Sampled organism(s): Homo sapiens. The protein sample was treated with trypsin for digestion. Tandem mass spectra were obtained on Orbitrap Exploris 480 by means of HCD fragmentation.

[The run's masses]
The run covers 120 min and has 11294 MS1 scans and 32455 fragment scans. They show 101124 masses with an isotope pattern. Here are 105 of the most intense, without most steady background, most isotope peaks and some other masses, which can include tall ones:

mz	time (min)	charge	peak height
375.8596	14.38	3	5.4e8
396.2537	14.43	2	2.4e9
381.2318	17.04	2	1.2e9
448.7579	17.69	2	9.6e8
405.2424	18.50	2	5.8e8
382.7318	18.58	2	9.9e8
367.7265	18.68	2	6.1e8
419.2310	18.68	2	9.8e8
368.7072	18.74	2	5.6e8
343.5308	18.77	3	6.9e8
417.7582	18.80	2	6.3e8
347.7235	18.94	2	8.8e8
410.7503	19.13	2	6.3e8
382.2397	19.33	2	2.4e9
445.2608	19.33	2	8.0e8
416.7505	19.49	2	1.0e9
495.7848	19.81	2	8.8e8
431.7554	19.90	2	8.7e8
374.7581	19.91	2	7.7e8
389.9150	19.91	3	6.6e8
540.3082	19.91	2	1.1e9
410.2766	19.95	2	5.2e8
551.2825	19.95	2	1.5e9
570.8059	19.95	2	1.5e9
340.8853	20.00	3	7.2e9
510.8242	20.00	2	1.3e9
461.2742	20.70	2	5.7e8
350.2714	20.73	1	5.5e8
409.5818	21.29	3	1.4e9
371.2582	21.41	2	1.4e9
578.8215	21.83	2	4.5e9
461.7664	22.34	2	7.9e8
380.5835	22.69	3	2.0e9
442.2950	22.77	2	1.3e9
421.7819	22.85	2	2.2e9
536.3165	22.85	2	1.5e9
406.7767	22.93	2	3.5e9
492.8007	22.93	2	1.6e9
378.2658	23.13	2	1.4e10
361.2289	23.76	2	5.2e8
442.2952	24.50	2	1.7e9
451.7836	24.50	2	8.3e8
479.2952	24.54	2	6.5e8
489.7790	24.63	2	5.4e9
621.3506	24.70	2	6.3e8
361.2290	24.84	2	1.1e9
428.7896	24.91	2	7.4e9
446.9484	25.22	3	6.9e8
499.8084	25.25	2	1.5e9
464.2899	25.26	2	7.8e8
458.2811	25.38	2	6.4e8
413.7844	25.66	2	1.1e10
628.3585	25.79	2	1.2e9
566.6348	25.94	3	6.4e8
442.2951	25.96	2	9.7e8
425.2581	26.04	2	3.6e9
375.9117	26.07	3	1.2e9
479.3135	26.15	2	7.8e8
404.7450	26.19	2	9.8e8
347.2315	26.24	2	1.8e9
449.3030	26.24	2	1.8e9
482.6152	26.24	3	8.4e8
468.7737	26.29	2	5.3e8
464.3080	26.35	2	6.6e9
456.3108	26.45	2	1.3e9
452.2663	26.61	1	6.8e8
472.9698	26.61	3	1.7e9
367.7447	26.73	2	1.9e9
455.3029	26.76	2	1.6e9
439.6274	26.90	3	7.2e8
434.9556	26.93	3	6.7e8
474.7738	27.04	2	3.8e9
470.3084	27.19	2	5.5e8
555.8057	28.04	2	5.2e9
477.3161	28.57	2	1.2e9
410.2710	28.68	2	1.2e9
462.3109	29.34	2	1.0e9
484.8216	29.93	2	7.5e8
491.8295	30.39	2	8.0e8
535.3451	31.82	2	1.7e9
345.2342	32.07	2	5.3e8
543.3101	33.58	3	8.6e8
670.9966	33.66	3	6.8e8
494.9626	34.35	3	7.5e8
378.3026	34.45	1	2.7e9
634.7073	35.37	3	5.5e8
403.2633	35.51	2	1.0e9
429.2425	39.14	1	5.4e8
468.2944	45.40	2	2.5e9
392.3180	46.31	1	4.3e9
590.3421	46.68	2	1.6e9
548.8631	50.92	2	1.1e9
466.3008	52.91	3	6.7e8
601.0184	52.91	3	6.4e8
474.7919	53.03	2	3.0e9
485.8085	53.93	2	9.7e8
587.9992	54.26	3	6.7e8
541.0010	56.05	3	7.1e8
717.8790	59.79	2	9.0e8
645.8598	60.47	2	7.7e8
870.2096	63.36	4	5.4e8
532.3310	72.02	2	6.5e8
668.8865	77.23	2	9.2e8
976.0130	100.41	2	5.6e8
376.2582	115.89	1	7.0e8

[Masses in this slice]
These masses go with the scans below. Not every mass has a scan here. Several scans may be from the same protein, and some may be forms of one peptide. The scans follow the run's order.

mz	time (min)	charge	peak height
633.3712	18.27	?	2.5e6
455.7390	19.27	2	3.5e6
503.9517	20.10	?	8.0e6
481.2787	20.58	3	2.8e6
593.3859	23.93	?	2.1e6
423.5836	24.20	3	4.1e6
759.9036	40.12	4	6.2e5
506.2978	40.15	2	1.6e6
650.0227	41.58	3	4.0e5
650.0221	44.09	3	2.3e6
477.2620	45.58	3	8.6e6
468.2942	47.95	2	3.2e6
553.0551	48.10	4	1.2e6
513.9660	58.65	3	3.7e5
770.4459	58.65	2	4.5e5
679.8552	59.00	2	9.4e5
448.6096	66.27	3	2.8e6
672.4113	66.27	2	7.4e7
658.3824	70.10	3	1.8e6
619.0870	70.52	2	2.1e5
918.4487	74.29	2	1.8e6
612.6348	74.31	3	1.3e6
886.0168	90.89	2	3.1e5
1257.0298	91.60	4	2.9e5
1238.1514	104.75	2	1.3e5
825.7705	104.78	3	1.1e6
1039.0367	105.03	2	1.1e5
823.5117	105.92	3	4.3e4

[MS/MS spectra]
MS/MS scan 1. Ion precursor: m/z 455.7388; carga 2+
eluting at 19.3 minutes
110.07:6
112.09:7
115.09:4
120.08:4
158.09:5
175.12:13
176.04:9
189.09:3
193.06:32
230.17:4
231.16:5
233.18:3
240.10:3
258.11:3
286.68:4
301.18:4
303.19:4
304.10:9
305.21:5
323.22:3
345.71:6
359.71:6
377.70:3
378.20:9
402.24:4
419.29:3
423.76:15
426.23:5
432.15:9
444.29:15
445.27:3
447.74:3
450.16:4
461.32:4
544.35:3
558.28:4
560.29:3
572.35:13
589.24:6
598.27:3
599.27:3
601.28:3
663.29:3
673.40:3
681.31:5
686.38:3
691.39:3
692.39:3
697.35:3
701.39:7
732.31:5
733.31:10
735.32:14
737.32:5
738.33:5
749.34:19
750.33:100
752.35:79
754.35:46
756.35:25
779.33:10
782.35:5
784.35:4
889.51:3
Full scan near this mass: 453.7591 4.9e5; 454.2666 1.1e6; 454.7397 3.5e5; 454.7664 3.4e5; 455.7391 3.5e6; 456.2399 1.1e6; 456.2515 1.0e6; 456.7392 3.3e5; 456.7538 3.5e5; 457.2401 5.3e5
What each peak is: nothing assigned
Peptide candidates: unassigned

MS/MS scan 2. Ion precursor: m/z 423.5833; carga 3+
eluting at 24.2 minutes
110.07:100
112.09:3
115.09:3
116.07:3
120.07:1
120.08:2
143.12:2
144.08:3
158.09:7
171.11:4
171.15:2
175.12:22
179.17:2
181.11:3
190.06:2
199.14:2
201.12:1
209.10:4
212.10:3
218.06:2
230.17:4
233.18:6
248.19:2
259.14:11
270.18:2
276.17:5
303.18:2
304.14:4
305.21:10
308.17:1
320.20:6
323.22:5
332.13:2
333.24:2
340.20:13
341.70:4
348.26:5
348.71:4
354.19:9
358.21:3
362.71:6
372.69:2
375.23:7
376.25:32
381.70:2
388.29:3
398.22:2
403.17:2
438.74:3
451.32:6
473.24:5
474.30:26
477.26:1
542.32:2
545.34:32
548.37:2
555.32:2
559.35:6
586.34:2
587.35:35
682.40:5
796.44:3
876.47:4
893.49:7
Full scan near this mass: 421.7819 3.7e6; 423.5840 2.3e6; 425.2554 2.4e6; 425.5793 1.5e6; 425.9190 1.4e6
What each peak is: 110.07 (immonium H), 112.09 (immonium R-NH3), 143.12 (internal AV-CO), 158.09 (y_1-NH3), 171.11 (internal AV), 171.15 (internal VV-CO), 175.12 (y_1), 181.11 (internal HA-CO), 199.14 (internal VV), 201.12 (internal VT), 209.10 (internal HA), 212.10 (internal PN), 259.14 (y_2-NH3), 270.18 (internal AVV), 276.17 (y_2), 305.21 (whole tag), 308.17 (internal HAV), 341.70 (y_6 2+), 348.26 (a_1), 354.19 (b_4-NH3 2+), 358.21 (y_3-NH3), 362.71 (b_4 2+), 375.23 (y_3), 376.25 (b_1), 398.22 (b_5 2+), 438.74 (y_8-NH3 2+), 474.30 (y_4), 545.34 (y_5), 559.35 (a_3), 587.35 (b_3), 682.40 (y_6), 796.44 (y_7), 876.47 (y_8-NH3), 893.49 (y_8)
Peptide candidates: {"[+304.2071]-APNHAVVTR": "99%"}

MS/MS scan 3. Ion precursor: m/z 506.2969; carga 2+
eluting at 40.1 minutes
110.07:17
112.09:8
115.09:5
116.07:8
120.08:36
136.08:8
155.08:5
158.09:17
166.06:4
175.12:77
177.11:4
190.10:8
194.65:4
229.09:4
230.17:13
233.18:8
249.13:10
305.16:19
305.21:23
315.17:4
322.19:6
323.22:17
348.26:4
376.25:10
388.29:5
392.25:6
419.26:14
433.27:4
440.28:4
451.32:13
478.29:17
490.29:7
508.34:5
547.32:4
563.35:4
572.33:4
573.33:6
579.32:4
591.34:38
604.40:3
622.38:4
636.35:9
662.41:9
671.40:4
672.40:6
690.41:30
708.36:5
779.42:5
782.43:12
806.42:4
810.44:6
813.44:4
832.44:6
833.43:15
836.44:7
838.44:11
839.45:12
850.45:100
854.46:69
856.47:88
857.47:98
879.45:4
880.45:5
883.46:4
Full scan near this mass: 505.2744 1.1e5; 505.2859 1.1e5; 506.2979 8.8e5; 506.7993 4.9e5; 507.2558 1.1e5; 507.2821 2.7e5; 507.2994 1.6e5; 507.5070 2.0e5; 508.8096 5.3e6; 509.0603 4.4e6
What each peak is: 112.09 (immonium R-NH3), 120.08 (immonium F), 158.09 (y_1-NH3), 175.12 (y_1), 305.16 (y_2-NH3), 305.21 (whole tag), 315.17 (internal GGTV), 322.19 (y_2), 348.26 (a_1), 376.25 (b_1), 433.27 (b_2), 490.29 (b_3), 563.35 (a_4), 573.33 (b_4-H2O), 579.32 (y_5), 591.34 (b_4), 636.35 (y_6), 662.41 (a_5), 672.40 (b_5-H2O), 690.41 (b_5)
Peptide candidates: {"[+304.2071]-AGGTVFR": "85%"}

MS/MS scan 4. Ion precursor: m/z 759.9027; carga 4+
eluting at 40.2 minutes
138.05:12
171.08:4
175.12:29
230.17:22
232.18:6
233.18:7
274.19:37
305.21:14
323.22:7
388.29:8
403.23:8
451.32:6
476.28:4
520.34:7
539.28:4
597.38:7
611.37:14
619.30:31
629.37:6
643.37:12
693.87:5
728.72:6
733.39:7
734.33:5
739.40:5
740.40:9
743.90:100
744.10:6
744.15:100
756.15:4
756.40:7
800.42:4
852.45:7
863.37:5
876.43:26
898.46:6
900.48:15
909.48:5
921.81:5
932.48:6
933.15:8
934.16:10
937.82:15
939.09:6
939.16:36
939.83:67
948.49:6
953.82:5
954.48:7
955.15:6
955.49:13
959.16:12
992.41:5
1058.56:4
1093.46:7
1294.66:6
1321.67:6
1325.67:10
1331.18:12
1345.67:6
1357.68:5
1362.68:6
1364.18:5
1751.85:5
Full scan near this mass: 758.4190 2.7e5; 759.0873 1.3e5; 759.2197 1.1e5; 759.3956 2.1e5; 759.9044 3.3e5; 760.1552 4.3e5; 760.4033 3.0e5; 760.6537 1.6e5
What each peak is: 175.12 (y_1), 274.19 (y_2), 305.21 (whole tag), 403.23 (y_3), 539.28 (b_2), 619.30 (y_5), 643.37 (b_6 2+), 728.72 (y_13 3+), 734.33 (y_6), 743.90 (p-CH4SO 4+), 744.15 (p-CH4SO 4+ M+1), 800.42 (y_15 3+), 863.37 (y_7), 876.43 (y_12 2+), 921.81 (b_16 3+), 992.41 (y_8), 1093.46 (y_9), 1751.85 (y_12)
Peptide candidates: {"[+304.2071]-SM[+15.9949]VNTK[+304.2071]PEK[+304.2071]TEEDSEEVR": "99%"}

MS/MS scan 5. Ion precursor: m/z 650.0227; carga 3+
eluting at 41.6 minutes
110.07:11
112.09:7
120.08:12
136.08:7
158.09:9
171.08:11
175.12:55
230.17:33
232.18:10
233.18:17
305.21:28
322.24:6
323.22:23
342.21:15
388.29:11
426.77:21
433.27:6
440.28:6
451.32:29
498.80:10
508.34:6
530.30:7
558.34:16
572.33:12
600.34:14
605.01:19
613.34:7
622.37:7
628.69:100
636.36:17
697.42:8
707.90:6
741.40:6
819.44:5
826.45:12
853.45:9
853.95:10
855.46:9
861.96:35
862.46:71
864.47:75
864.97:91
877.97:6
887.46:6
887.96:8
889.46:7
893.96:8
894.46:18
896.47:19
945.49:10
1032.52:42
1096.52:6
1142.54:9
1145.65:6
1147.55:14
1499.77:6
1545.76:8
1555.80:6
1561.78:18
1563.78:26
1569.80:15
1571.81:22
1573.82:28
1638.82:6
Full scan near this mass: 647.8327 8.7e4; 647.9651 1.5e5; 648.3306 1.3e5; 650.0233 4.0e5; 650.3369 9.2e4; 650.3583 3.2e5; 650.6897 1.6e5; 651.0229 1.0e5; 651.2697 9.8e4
What each peak is: 112.09 (immonium R-NH3), 120.08 (immonium F), 158.09 (y_1-NH3), 175.12 (y_1), 305.21 (whole tag), 426.77 (b_2 2+), 498.80 (b_4 2+), 530.30 (y_4), 572.33 (b_5 2+), 613.34 (y_5-CH4SO), 628.69 (p-CH4SO 3+), 636.36 (b_6 2+), 741.40 (y_6-CH4SO), 945.49 (y_8-CH4SO), 1032.52 (y_9-CH4SO), 1096.52 (y_9), 1147.55 (y_10-CH4SO)
Peptide candidates: {"[+304.2071]-K[+304.2071]DSGFQM[+15.9949]NQLR": "90%"}

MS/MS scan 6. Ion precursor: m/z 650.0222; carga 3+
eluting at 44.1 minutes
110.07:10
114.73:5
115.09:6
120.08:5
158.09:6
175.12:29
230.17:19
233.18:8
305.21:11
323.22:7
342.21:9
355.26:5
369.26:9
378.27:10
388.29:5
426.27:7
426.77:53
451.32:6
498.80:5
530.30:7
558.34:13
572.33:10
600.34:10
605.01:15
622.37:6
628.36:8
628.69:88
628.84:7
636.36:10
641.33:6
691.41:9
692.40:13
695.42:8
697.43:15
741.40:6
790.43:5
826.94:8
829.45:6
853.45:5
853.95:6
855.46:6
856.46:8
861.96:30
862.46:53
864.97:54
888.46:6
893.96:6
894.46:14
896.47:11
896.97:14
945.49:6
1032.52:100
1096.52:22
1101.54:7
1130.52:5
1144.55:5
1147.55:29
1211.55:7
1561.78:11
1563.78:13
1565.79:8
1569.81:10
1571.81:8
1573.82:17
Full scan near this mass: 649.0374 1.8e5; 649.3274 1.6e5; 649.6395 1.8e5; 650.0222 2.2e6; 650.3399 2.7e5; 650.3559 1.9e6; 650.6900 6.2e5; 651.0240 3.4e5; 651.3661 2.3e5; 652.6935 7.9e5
The same precursor as scan 5, but 3 min later. The peaks in common include that scan's b_2 2+, b_4 2+, b_5 2+, b_6 2+, y_1, y_4 and y_9.
What each peak is: 120.08 (immonium F), 158.09 (y_1-NH3), 175.12 (y_1), 305.21 (whole tag), 369.26 (b_1 2+), 426.77 (b_2 2+), 498.80 (b_4 2+), 530.30 (y_4), 572.33 (b_5 2+), 628.69 (p-CH4SO 3+), 636.36 (b_6 2+), 741.40 (y_6-CH4SO), 888.46 (y_7-CH4SO), 945.49 (y_8-CH4SO), 1032.52 (y_9-CH4SO), 1096.52 (y_9), 1147.55 (y_10-CH4SO), 1211.55 (y_10)
Peptide candidates: {"[+304.2071]-K[+304.2071]DSGFQM[+15.9949]NQLR": "99%"}

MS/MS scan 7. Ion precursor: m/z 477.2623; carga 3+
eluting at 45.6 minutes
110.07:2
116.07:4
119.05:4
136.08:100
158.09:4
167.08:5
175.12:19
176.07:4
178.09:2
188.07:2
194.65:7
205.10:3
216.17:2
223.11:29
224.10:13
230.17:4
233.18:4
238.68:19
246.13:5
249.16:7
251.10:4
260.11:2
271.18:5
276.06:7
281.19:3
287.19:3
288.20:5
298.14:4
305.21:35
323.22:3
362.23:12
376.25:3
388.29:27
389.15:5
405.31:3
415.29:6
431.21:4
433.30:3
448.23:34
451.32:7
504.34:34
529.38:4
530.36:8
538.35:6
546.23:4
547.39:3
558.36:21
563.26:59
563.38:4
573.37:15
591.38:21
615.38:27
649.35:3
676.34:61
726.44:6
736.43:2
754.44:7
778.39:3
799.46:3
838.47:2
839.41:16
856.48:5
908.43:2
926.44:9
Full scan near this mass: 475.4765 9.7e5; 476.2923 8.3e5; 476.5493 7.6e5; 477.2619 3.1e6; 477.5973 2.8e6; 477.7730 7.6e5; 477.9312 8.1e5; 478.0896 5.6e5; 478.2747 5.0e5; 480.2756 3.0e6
What each peak is: 136.08 (immonium Y), 158.09 (y_1-NH3), 175.12 (y_1), 223.11 (internal SY-CO), 251.10 (internal SY), 271.18 (y_2-NH3), 276.06 (internal DC[+57.0215]), 287.19 (b_3-H2O 2+), 288.20 (y_2), 305.21 (whole tag), 389.15 (internal LDC[+57.0215]), 405.31 (a_1), 431.21 (y_3-NH3), 448.23 (y_3), 504.34 (b_2), 546.23 (y_4-NH3), 563.26 (y_4), 563.38 (a_3), 573.37 (b_3-H2O), 591.38 (b_3), 676.34 (y_5), 726.44 (a_4), 736.43 (b_4-H2O), 754.44 (b_4), 839.41 (y_6), 908.43 (y_7-H2O), 926.44 (y_7)
Peptide candidates: {"K[+304.2071]ASYLDC[+57.0215]IR": "85%", "[+304.2071]-KASYLDC[+57.0215]IR": "10%"}
The fragments leave the site open.

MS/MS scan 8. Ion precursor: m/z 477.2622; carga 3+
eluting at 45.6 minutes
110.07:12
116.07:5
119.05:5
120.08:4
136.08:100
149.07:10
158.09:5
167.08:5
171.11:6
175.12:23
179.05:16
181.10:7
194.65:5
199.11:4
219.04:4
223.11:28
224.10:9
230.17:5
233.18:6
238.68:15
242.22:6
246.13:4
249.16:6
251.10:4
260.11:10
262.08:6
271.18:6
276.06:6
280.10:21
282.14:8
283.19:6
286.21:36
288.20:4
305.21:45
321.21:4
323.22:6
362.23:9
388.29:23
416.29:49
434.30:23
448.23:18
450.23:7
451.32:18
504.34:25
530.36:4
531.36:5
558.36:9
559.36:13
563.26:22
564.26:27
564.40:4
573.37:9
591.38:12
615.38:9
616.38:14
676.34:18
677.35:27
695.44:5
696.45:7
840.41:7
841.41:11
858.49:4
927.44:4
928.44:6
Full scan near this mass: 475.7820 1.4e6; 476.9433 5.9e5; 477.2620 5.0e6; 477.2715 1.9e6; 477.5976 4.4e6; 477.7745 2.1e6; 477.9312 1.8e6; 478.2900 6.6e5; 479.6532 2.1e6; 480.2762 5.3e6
Same precursor as scan 7 and at about the same time. Recurring here: scan 7's b_2, b_3, y_1, y_2, y_3, y_4 and y_5.
What each peak is: 136.08 (immonium Y), 158.09 (y_1-NH3), 175.12 (y_1), 271.18 (y_2-NH3), 288.20 (y_2), 305.21 (whole tag), 448.23 (y_3), 504.34 (b_2), 563.26 (y_4), 573.37 (b_3-H2O), 591.38 (b_3), 676.34 (y_5)
Peptide candidates: {"K[+304.2071]ASYLDC[+57.0215]IR": "95%"}

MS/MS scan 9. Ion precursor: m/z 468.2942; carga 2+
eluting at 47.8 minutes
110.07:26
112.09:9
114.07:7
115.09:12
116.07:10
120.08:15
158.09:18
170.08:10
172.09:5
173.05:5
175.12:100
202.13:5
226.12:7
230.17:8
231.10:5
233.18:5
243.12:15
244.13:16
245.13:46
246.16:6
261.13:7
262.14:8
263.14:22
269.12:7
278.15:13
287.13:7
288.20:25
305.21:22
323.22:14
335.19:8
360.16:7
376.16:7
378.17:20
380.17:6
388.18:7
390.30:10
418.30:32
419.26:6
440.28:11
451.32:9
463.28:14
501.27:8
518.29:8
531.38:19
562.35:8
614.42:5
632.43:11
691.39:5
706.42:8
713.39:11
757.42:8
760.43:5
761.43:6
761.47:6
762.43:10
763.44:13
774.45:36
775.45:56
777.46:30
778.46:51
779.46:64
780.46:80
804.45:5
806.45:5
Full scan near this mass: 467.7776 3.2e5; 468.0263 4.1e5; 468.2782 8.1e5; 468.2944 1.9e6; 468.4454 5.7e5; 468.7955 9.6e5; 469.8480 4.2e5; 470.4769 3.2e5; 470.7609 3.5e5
What each peak is: nothing assigned
Peptide candidates: unidentified

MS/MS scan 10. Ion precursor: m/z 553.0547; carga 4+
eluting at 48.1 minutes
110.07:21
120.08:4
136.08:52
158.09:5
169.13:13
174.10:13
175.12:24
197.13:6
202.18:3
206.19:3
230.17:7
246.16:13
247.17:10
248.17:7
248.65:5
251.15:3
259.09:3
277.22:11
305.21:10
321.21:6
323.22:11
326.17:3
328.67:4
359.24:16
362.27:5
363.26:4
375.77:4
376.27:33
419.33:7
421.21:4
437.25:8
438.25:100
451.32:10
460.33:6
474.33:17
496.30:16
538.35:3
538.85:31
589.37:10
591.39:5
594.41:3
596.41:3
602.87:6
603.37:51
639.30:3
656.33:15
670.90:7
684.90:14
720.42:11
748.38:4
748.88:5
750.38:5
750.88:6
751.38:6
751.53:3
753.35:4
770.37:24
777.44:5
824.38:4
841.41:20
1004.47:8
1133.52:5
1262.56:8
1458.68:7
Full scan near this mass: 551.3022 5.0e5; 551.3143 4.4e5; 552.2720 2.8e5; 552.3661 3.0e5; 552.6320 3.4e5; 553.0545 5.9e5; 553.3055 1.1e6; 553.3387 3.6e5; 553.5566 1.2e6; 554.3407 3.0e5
What each peak is: nothing assigned
Peptide candidates: unknown

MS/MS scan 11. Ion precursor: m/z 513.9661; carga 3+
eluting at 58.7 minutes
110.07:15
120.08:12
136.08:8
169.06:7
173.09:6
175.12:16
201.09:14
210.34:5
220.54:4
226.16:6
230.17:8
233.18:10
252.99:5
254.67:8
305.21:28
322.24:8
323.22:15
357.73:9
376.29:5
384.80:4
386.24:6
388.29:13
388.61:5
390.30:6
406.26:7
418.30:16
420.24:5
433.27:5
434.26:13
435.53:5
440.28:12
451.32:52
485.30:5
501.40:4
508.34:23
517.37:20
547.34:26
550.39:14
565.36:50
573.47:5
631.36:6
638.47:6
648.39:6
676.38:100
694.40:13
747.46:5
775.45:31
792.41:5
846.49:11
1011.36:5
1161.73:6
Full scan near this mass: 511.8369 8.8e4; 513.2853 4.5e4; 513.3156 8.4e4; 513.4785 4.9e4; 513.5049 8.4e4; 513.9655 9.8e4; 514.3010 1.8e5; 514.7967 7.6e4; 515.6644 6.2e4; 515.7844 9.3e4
What each peak is: 173.09 (internal AE-CO), 201.09 (internal AE), 226.16 (y_1 2+), 254.67 (y_2 2+), 305.21 (whole tag), 406.26 (a_1), 434.26 (b_1), 451.32 (y_1), 508.34 (y_2), 547.34 (b_2), 565.36 (y_3), 648.39 (a_3), 676.38 (b_3), 694.40 (y_4), 747.46 (a_4), 775.45 (b_4), 846.49 (b_5)
Peptide candidates: {"[+304.2071]-ELEVAEGGK[+304.2071]": "99%"}

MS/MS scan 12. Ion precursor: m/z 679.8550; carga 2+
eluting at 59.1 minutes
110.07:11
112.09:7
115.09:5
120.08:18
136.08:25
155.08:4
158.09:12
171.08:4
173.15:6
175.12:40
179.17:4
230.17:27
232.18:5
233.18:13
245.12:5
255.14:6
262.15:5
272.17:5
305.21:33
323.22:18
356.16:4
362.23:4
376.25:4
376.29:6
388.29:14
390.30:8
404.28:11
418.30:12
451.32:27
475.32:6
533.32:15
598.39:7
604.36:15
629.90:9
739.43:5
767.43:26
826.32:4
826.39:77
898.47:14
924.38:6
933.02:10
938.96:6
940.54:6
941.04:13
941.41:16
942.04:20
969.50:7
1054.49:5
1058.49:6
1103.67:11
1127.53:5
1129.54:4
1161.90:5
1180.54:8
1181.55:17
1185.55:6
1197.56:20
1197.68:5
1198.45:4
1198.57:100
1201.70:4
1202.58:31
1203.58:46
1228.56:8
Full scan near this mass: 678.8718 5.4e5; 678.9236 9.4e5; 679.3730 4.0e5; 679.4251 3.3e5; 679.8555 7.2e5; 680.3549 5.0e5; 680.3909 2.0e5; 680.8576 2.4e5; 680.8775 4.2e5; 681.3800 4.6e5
What each peak is: 112.09 (immonium R-NH3), 136.08 (immonium Y), 158.09 (y_1-NH3), 175.12 (y_1), 245.12 (y_2-NH3), 262.15 (y_2), 305.21 (whole tag), 390.30 (a_1), 418.30 (b_1), 533.32 (b_2), 604.36 (b_3), 739.43 (a_4), 767.43 (b_4), 826.39 (y_7), 898.47 (b_5), 924.38 (y_8-NH3), 941.41 (y_8), 969.50 (b_6)
Peptide candidates: {"[+304.2071]-IDAYMAQSR": "99%"}

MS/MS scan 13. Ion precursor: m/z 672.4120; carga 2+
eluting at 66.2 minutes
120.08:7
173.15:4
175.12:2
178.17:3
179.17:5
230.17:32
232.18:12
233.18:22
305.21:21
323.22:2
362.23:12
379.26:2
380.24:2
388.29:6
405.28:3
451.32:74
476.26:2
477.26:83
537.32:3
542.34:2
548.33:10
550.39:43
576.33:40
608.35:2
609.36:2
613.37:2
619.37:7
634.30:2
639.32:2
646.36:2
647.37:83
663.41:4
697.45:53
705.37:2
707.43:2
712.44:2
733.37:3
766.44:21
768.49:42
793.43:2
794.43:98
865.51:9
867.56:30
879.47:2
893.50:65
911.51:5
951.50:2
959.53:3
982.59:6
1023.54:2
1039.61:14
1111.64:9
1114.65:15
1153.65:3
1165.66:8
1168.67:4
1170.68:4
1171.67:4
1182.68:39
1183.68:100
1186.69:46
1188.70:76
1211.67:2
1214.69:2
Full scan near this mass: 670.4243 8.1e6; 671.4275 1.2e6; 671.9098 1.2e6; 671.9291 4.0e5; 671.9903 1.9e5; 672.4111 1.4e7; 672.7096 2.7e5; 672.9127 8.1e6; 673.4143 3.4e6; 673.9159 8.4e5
What each peak is: 120.08 (immonium F), 305.21 (whole tag), 362.23 (b_1), 451.32 (y_1), 477.26 (b_2), 548.33 (a_3), 550.39 (y_2), 576.33 (b_3), 619.37 (a_4), 647.37 (b_4), 663.41 (p-H2O 2+), 697.45 (y_3), 766.44 (a_5), 768.49 (y_4), 794.43 (b_5), 865.51 (a_6), 867.56 (y_5), 893.50 (b_6), 982.59 (y_6)
Peptide candidates: {"[+304.2071]-GDVAFVK[+304.2071]": "99%"}

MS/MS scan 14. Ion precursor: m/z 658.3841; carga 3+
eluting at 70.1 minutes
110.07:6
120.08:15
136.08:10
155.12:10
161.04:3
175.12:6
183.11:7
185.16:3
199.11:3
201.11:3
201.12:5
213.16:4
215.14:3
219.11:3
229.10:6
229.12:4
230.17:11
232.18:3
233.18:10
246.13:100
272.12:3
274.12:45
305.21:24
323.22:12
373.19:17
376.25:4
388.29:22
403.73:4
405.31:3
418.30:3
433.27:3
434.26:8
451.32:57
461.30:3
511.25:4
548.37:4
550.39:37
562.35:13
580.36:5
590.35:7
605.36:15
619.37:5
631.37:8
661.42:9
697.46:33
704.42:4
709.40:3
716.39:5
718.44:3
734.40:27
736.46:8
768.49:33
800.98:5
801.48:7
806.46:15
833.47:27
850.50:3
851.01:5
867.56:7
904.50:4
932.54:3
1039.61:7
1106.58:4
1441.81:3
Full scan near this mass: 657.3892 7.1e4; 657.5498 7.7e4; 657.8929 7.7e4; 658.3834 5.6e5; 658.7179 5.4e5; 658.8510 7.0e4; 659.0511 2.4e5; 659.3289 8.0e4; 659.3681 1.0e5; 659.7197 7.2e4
Relative to scan 13, the neutral mass is about 629.32 Da heavier. Shared peaks include scan 13's y_1, y_2, y_3, y_4 and y_5. Shifted by that mass: that scan's b_2 to 1106.58 (b_7 here).
What each peak is: 120.08 (immonium F), 185.16 (internal LV-CO), 201.12 (internal VE-CO), 213.16 (internal LV), 219.11 (internal AF), 229.12 (internal VE), 246.13 (a_2), 272.12 (internal GDV), 274.12 (b_2), 305.21 (whole tag), 373.19 (b_3), 451.32 (y_1), 550.39 (y_2), 562.35 (internal EK[+304.2071]), 605.36 (internal K[+304.2071]GD), 619.37 (internal EK[+304.2071]G), 661.42 (internal VEK[+304.2071]), 697.46 (y_3), 704.42 (internal K[+304.2071]GDV), 718.44 (internal VEK[+304.2071]G), 734.40 (internal EK[+304.2071]GD), 736.46 (y_8 2+), 768.49 (y_4), 800.98 (y_9 2+), 801.48 (y_9 2+ M+1), 867.56 (y_5), 1039.61 (y_7), 1106.58 (b_7)
Peptide candidates: {"C[+57.0215]LVEK[+304.2071]GDVAFVK[+304.2071]": "99%"}

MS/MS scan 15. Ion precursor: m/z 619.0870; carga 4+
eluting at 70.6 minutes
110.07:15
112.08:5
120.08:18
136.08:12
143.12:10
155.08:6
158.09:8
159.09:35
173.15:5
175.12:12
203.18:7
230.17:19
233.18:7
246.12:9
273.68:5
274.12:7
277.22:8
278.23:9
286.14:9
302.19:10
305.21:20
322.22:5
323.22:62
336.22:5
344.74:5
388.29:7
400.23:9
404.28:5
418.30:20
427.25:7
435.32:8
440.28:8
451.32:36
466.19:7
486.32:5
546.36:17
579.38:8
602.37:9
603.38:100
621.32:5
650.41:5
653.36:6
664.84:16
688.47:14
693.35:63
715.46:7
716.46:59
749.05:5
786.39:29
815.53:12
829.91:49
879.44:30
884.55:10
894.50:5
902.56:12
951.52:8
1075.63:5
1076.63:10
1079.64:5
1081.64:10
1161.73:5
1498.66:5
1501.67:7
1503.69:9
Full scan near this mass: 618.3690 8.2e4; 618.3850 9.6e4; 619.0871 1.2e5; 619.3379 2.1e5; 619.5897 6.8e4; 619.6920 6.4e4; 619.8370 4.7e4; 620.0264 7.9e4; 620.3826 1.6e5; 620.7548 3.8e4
What each peak is: nothing assigned
Peptide candidates: unknown

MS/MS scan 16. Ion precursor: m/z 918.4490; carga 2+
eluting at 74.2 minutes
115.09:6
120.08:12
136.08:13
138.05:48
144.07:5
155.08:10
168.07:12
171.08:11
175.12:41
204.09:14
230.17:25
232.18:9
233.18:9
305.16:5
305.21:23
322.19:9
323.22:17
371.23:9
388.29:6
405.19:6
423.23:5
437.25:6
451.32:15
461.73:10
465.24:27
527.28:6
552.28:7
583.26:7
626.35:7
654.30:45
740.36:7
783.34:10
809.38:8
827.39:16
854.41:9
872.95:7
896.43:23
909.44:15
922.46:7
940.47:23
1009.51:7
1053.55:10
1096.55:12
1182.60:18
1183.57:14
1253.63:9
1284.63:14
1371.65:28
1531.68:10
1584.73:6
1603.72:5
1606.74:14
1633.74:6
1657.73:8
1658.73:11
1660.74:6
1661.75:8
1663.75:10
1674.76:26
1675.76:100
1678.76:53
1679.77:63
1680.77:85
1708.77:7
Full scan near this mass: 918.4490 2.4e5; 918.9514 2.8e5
What each peak is: 120.08 (immonium F), 175.12 (y_1), 305.16 (y_2-NH3), 305.21 (whole tag), 322.19 (y_2), 423.23 (y_3), 437.25 (a_1), 465.24 (b_1), 552.28 (b_2), 583.26 (y_4), 654.30 (y_5), 740.36 (b_4), 783.34 (y_6), 809.38 (b_5-H2O), 827.39 (b_5), 896.43 (y_7), 909.44 (p-H2O 2+), 922.46 (b_6-H2O), 940.47 (b_6), 1009.51 (y_8), 1053.55 (b_7), 1096.55 (y_9), 1182.60 (b_8), 1183.57 (y_10), 1253.63 (b_9), 1284.63 (y_11), 1371.65 (y_12)
Peptide candidates: {"[+304.2071]-C[+57.0215]STSSLLEAC[+57.0215]TFR": "99%"}

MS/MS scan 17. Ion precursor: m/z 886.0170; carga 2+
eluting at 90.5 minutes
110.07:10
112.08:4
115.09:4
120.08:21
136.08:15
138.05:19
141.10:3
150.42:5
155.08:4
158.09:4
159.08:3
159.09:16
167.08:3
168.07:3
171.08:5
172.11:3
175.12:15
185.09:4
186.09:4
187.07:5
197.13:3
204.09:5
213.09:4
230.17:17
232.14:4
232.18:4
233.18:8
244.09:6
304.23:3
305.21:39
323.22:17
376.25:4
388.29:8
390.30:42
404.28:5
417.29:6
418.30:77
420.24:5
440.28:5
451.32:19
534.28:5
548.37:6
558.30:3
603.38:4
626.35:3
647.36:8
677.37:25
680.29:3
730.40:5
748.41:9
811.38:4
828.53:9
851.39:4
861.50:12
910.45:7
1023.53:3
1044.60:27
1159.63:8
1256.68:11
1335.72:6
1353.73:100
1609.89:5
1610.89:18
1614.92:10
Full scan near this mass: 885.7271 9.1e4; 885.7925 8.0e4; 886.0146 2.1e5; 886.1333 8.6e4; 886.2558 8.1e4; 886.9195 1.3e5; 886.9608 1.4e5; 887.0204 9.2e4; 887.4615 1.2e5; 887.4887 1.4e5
What each peak is: 158.09 (y_1-NH3), 175.12 (y_1), 185.09 (internal PD-CO), 213.09 (internal PD), 232.14 (y_2), 305.21 (whole tag), 390.30 (a_1), 418.30 (b_1), 677.37 (y_13 2+), 828.53 (y_8), 1044.60 (y_10), 1159.63 (y_11), 1256.68 (y_12), 1335.72 (y_13-H2O), 1353.73 (y_13)
Peptide candidates: {"[+304.2071]-IPPDSEATLVLVGR": "99%"}

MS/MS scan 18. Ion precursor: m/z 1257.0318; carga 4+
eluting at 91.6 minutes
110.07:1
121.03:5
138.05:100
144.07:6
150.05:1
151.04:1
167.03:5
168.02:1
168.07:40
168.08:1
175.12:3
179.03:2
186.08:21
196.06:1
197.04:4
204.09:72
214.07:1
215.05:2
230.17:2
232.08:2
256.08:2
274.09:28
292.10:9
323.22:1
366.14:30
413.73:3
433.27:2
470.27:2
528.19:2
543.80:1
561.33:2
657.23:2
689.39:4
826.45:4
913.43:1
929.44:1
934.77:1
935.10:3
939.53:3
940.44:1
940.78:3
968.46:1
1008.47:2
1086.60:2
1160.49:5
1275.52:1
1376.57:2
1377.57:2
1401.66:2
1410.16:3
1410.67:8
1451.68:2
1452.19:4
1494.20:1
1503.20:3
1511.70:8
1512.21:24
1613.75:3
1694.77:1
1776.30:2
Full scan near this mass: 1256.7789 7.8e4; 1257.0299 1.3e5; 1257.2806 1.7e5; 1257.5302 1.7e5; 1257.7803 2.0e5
What each peak is: nothing assigned
Peptide candidates: no confident match

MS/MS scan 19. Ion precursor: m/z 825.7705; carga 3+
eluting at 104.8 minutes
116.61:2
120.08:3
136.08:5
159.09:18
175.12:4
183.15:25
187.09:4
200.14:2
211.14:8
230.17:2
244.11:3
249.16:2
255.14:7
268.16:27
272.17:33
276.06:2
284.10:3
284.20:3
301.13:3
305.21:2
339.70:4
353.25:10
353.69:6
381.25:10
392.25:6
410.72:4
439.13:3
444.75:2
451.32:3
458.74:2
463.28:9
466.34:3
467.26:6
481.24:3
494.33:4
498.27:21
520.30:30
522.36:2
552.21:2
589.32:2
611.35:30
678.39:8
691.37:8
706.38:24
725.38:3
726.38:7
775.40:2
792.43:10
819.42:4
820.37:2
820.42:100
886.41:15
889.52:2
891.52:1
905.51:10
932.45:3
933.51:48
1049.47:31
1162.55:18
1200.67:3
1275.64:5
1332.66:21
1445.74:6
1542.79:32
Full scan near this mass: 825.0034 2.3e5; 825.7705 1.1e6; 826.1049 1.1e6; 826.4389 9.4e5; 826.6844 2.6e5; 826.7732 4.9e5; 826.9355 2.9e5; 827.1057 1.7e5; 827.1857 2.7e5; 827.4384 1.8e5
What each peak is: 136.08 (immonium Y), 159.09 (immonium W), 175.12 (y_1), 183.15 (internal IP-CO), 211.14 (internal IP), 244.11 (internal GW), 255.14 (y_2-NH3), 268.16 (internal PIG), 272.17 (y_2), 276.06 (internal C[+57.0215]D), 284.20 (internal IGL), 301.13 (internal WN), 305.21 (whole tag), 381.25 (internal IPIG), 392.25 (b_1), 439.13 (internal YC[+57.0215]D), 463.28 (b_2), 481.24 (y_4-NH3), 494.33 (internal PIGLL), 498.27 (y_4), 520.30 (b_3), 552.21 (internal LYC[+57.0215]D), 611.35 (y_5), 678.39 (a_4), 706.38 (b_4), 726.38 (y_6), 792.43 (a_5), 820.42 (b_5), 886.41 (y_7), 905.51 (a_6), 933.51 (b_6), 1049.47 (y_8), 1162.55 (y_9), 1200.67 (b_9), 1275.64 (y_10), 1332.66 (y_11), 1445.74 (y_12), 1542.79 (y_13)
Peptide candidates: {"[+304.2071]-SAGWNIPIGLLYC[+57.0215]DLPEPR": "99%"}

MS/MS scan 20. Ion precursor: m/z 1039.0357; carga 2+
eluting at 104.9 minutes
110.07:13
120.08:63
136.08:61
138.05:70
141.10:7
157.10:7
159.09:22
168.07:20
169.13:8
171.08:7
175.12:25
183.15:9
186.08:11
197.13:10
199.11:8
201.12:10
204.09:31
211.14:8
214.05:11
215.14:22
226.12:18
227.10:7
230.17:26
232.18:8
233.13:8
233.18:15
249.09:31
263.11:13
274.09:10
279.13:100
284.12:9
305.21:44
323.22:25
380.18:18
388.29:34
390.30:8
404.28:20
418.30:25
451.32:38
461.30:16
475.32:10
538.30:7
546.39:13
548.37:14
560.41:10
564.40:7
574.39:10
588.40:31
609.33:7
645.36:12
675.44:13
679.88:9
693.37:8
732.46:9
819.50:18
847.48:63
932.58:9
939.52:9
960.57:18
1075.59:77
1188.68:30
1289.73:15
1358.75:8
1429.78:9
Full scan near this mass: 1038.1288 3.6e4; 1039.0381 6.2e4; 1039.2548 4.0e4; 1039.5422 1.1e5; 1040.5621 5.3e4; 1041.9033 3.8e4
What each peak is: 136.08 (immonium Y), 215.14 (y_2-CH4SO), 279.13 (y_2), 305.21 (whole tag), 380.18 (y_3), 390.30 (a_1), 418.30 (b_1), 475.32 (b_2), 560.41 (a_3), 588.40 (b_3), 675.44 (b_4), 847.48 (b_6), 960.57 (b_7), 1075.59 (b_8), 1188.68 (b_9), 1289.73 (b_10), 1358.75 (b_11-H2O), 1429.78 (b_12-H2O)
Peptide candidates: {"[+304.2071]-LGISGDIDLTSASYTM[+15.9949]I": "99%"}

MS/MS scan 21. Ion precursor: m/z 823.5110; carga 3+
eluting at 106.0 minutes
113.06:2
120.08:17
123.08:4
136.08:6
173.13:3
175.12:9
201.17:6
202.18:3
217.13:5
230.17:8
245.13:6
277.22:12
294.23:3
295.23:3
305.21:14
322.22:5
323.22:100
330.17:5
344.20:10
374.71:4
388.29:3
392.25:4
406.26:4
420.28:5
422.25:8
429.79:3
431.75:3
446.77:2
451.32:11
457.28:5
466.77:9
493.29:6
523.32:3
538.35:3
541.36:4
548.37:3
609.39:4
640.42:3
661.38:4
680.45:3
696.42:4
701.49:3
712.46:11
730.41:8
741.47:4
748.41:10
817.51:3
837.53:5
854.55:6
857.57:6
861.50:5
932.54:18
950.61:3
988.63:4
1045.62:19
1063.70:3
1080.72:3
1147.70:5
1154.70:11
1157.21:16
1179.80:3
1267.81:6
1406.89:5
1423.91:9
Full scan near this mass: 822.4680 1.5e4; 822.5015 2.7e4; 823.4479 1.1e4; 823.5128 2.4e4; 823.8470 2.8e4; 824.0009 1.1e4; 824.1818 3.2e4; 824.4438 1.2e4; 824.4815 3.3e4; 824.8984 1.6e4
What each peak is: 120.08 (immonium F), 175.12 (y_1), 305.21 (whole tag), 344.20 (internal PFV), 392.25 (b_1), 457.28 (internal LPFV), 493.29 (b_2), 541.36 (y_4), 640.42 (y_5), 661.38 (b_4), 712.46 (y_12 2+), 730.41 (b_5-H2O), 741.47 (y_6), 748.41 (b_5), 817.51 (p-H2O 3+), 837.53 (y_7-NH3), 854.55 (y_7), 861.50 (b_6), 932.54 (b_7), 950.61 (y_8-NH3), 988.63 (y_18 2+), 1045.62 (b_8), 1063.70 (y_9-NH3), 1080.72 (y_9), 1179.80 (y_10), 1406.89 (y_12-NH3), 1423.91 (y_12)
Peptide candidates: {"[+304.2071]-STPASLALPFVLILTVPLRR": "99%"}

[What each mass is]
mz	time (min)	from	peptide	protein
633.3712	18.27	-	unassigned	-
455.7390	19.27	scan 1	unassigned	-
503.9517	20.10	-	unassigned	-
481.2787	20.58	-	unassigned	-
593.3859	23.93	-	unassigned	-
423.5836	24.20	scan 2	[+304.2071]-APNHAVVTR	TF
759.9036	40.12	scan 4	[+304.2071]-SM[+15.9949]VNTK[+304.2071]PEK[+304.2071]TEEDSEEVR	CDC37
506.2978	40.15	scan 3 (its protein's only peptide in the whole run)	[+304.2071]-AGGTVFR	ADAMTSL4 (rests on one peptide)
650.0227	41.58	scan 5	[+304.2071]-K[+304.2071]DSGFQM[+15.9949]NQLR	TF
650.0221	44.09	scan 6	[+304.2071]-K[+304.2071]DSGFQM[+15.9949]NQLR	TF
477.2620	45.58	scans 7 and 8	K[+304.2071]ASYLDC[+57.0215]IR	TF
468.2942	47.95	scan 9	unassigned	-
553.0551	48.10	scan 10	unassigned	-
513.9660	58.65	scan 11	[+304.2071]-ELEVAEGGK[+304.2071]	CDC37
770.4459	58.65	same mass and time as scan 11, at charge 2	[+304.2071]-ELEVAEGGK[+304.2071]	CDC37
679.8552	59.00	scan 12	[+304.2071]-IDAYMAQSR	SLC4A1
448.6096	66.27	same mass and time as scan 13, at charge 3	[+304.2071]-GDVAFVK[+304.2071]	TF (or a close relative)
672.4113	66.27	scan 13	[+304.2071]-GDVAFVK[+304.2071]	TF (or a close relative)
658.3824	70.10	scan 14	C[+57.0215]LVEK[+304.2071]GDVAFVK[+304.2071]	TF
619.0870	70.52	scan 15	unassigned	-
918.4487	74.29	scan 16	[+304.2071]-C[+57.0215]STSSLLEAC[+57.0215]TFR	TF
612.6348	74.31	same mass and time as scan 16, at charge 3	[+304.2071]-C[+57.0215]STSSLLEAC[+57.0215]TFR	TF
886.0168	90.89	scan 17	[+304.2071]-IPPDSEATLVLVGR	SLC4A1
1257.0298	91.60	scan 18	unassigned	-
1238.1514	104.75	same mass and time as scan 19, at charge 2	[+304.2071]-SAGWNIPIGLLYC[+57.0215]DLPEPR	TF
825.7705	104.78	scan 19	[+304.2071]-SAGWNIPIGLLYC[+57.0215]DLPEPR	TF
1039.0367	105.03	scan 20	[+304.2071]-LGISGDIDLTSASYTM[+15.9949]I	LGALS3
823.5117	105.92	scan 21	[+304.2071]-STPASLALPFVLILTVPLRR	SLC4A1

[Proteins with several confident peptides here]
- Scans 2, 5, 6, 7, 8, 13, 14, 16 and 19: 7 peptides of Serotransferrin (TF, P02787). These scans cover residues 61-69, 122-132, 144-162, 219-225, 542-553, 601-609 and 684-696 of its 698 residues. 1 of the peptides could also come from a close relative.
- Scans 4 and 11: 2 peptides of Hsp90 co-chaperone Cdc37 (CDC37, Q16543). These scans cover residues 70-78 and 127-144 of its 378 residues.
- Scans 12, 17 and 21: 3 peptides of Band 3 anion transport protein (SLC4A1, P02730). These scans cover residues 220-233, 296-304 and 852-871 of its 911 residues.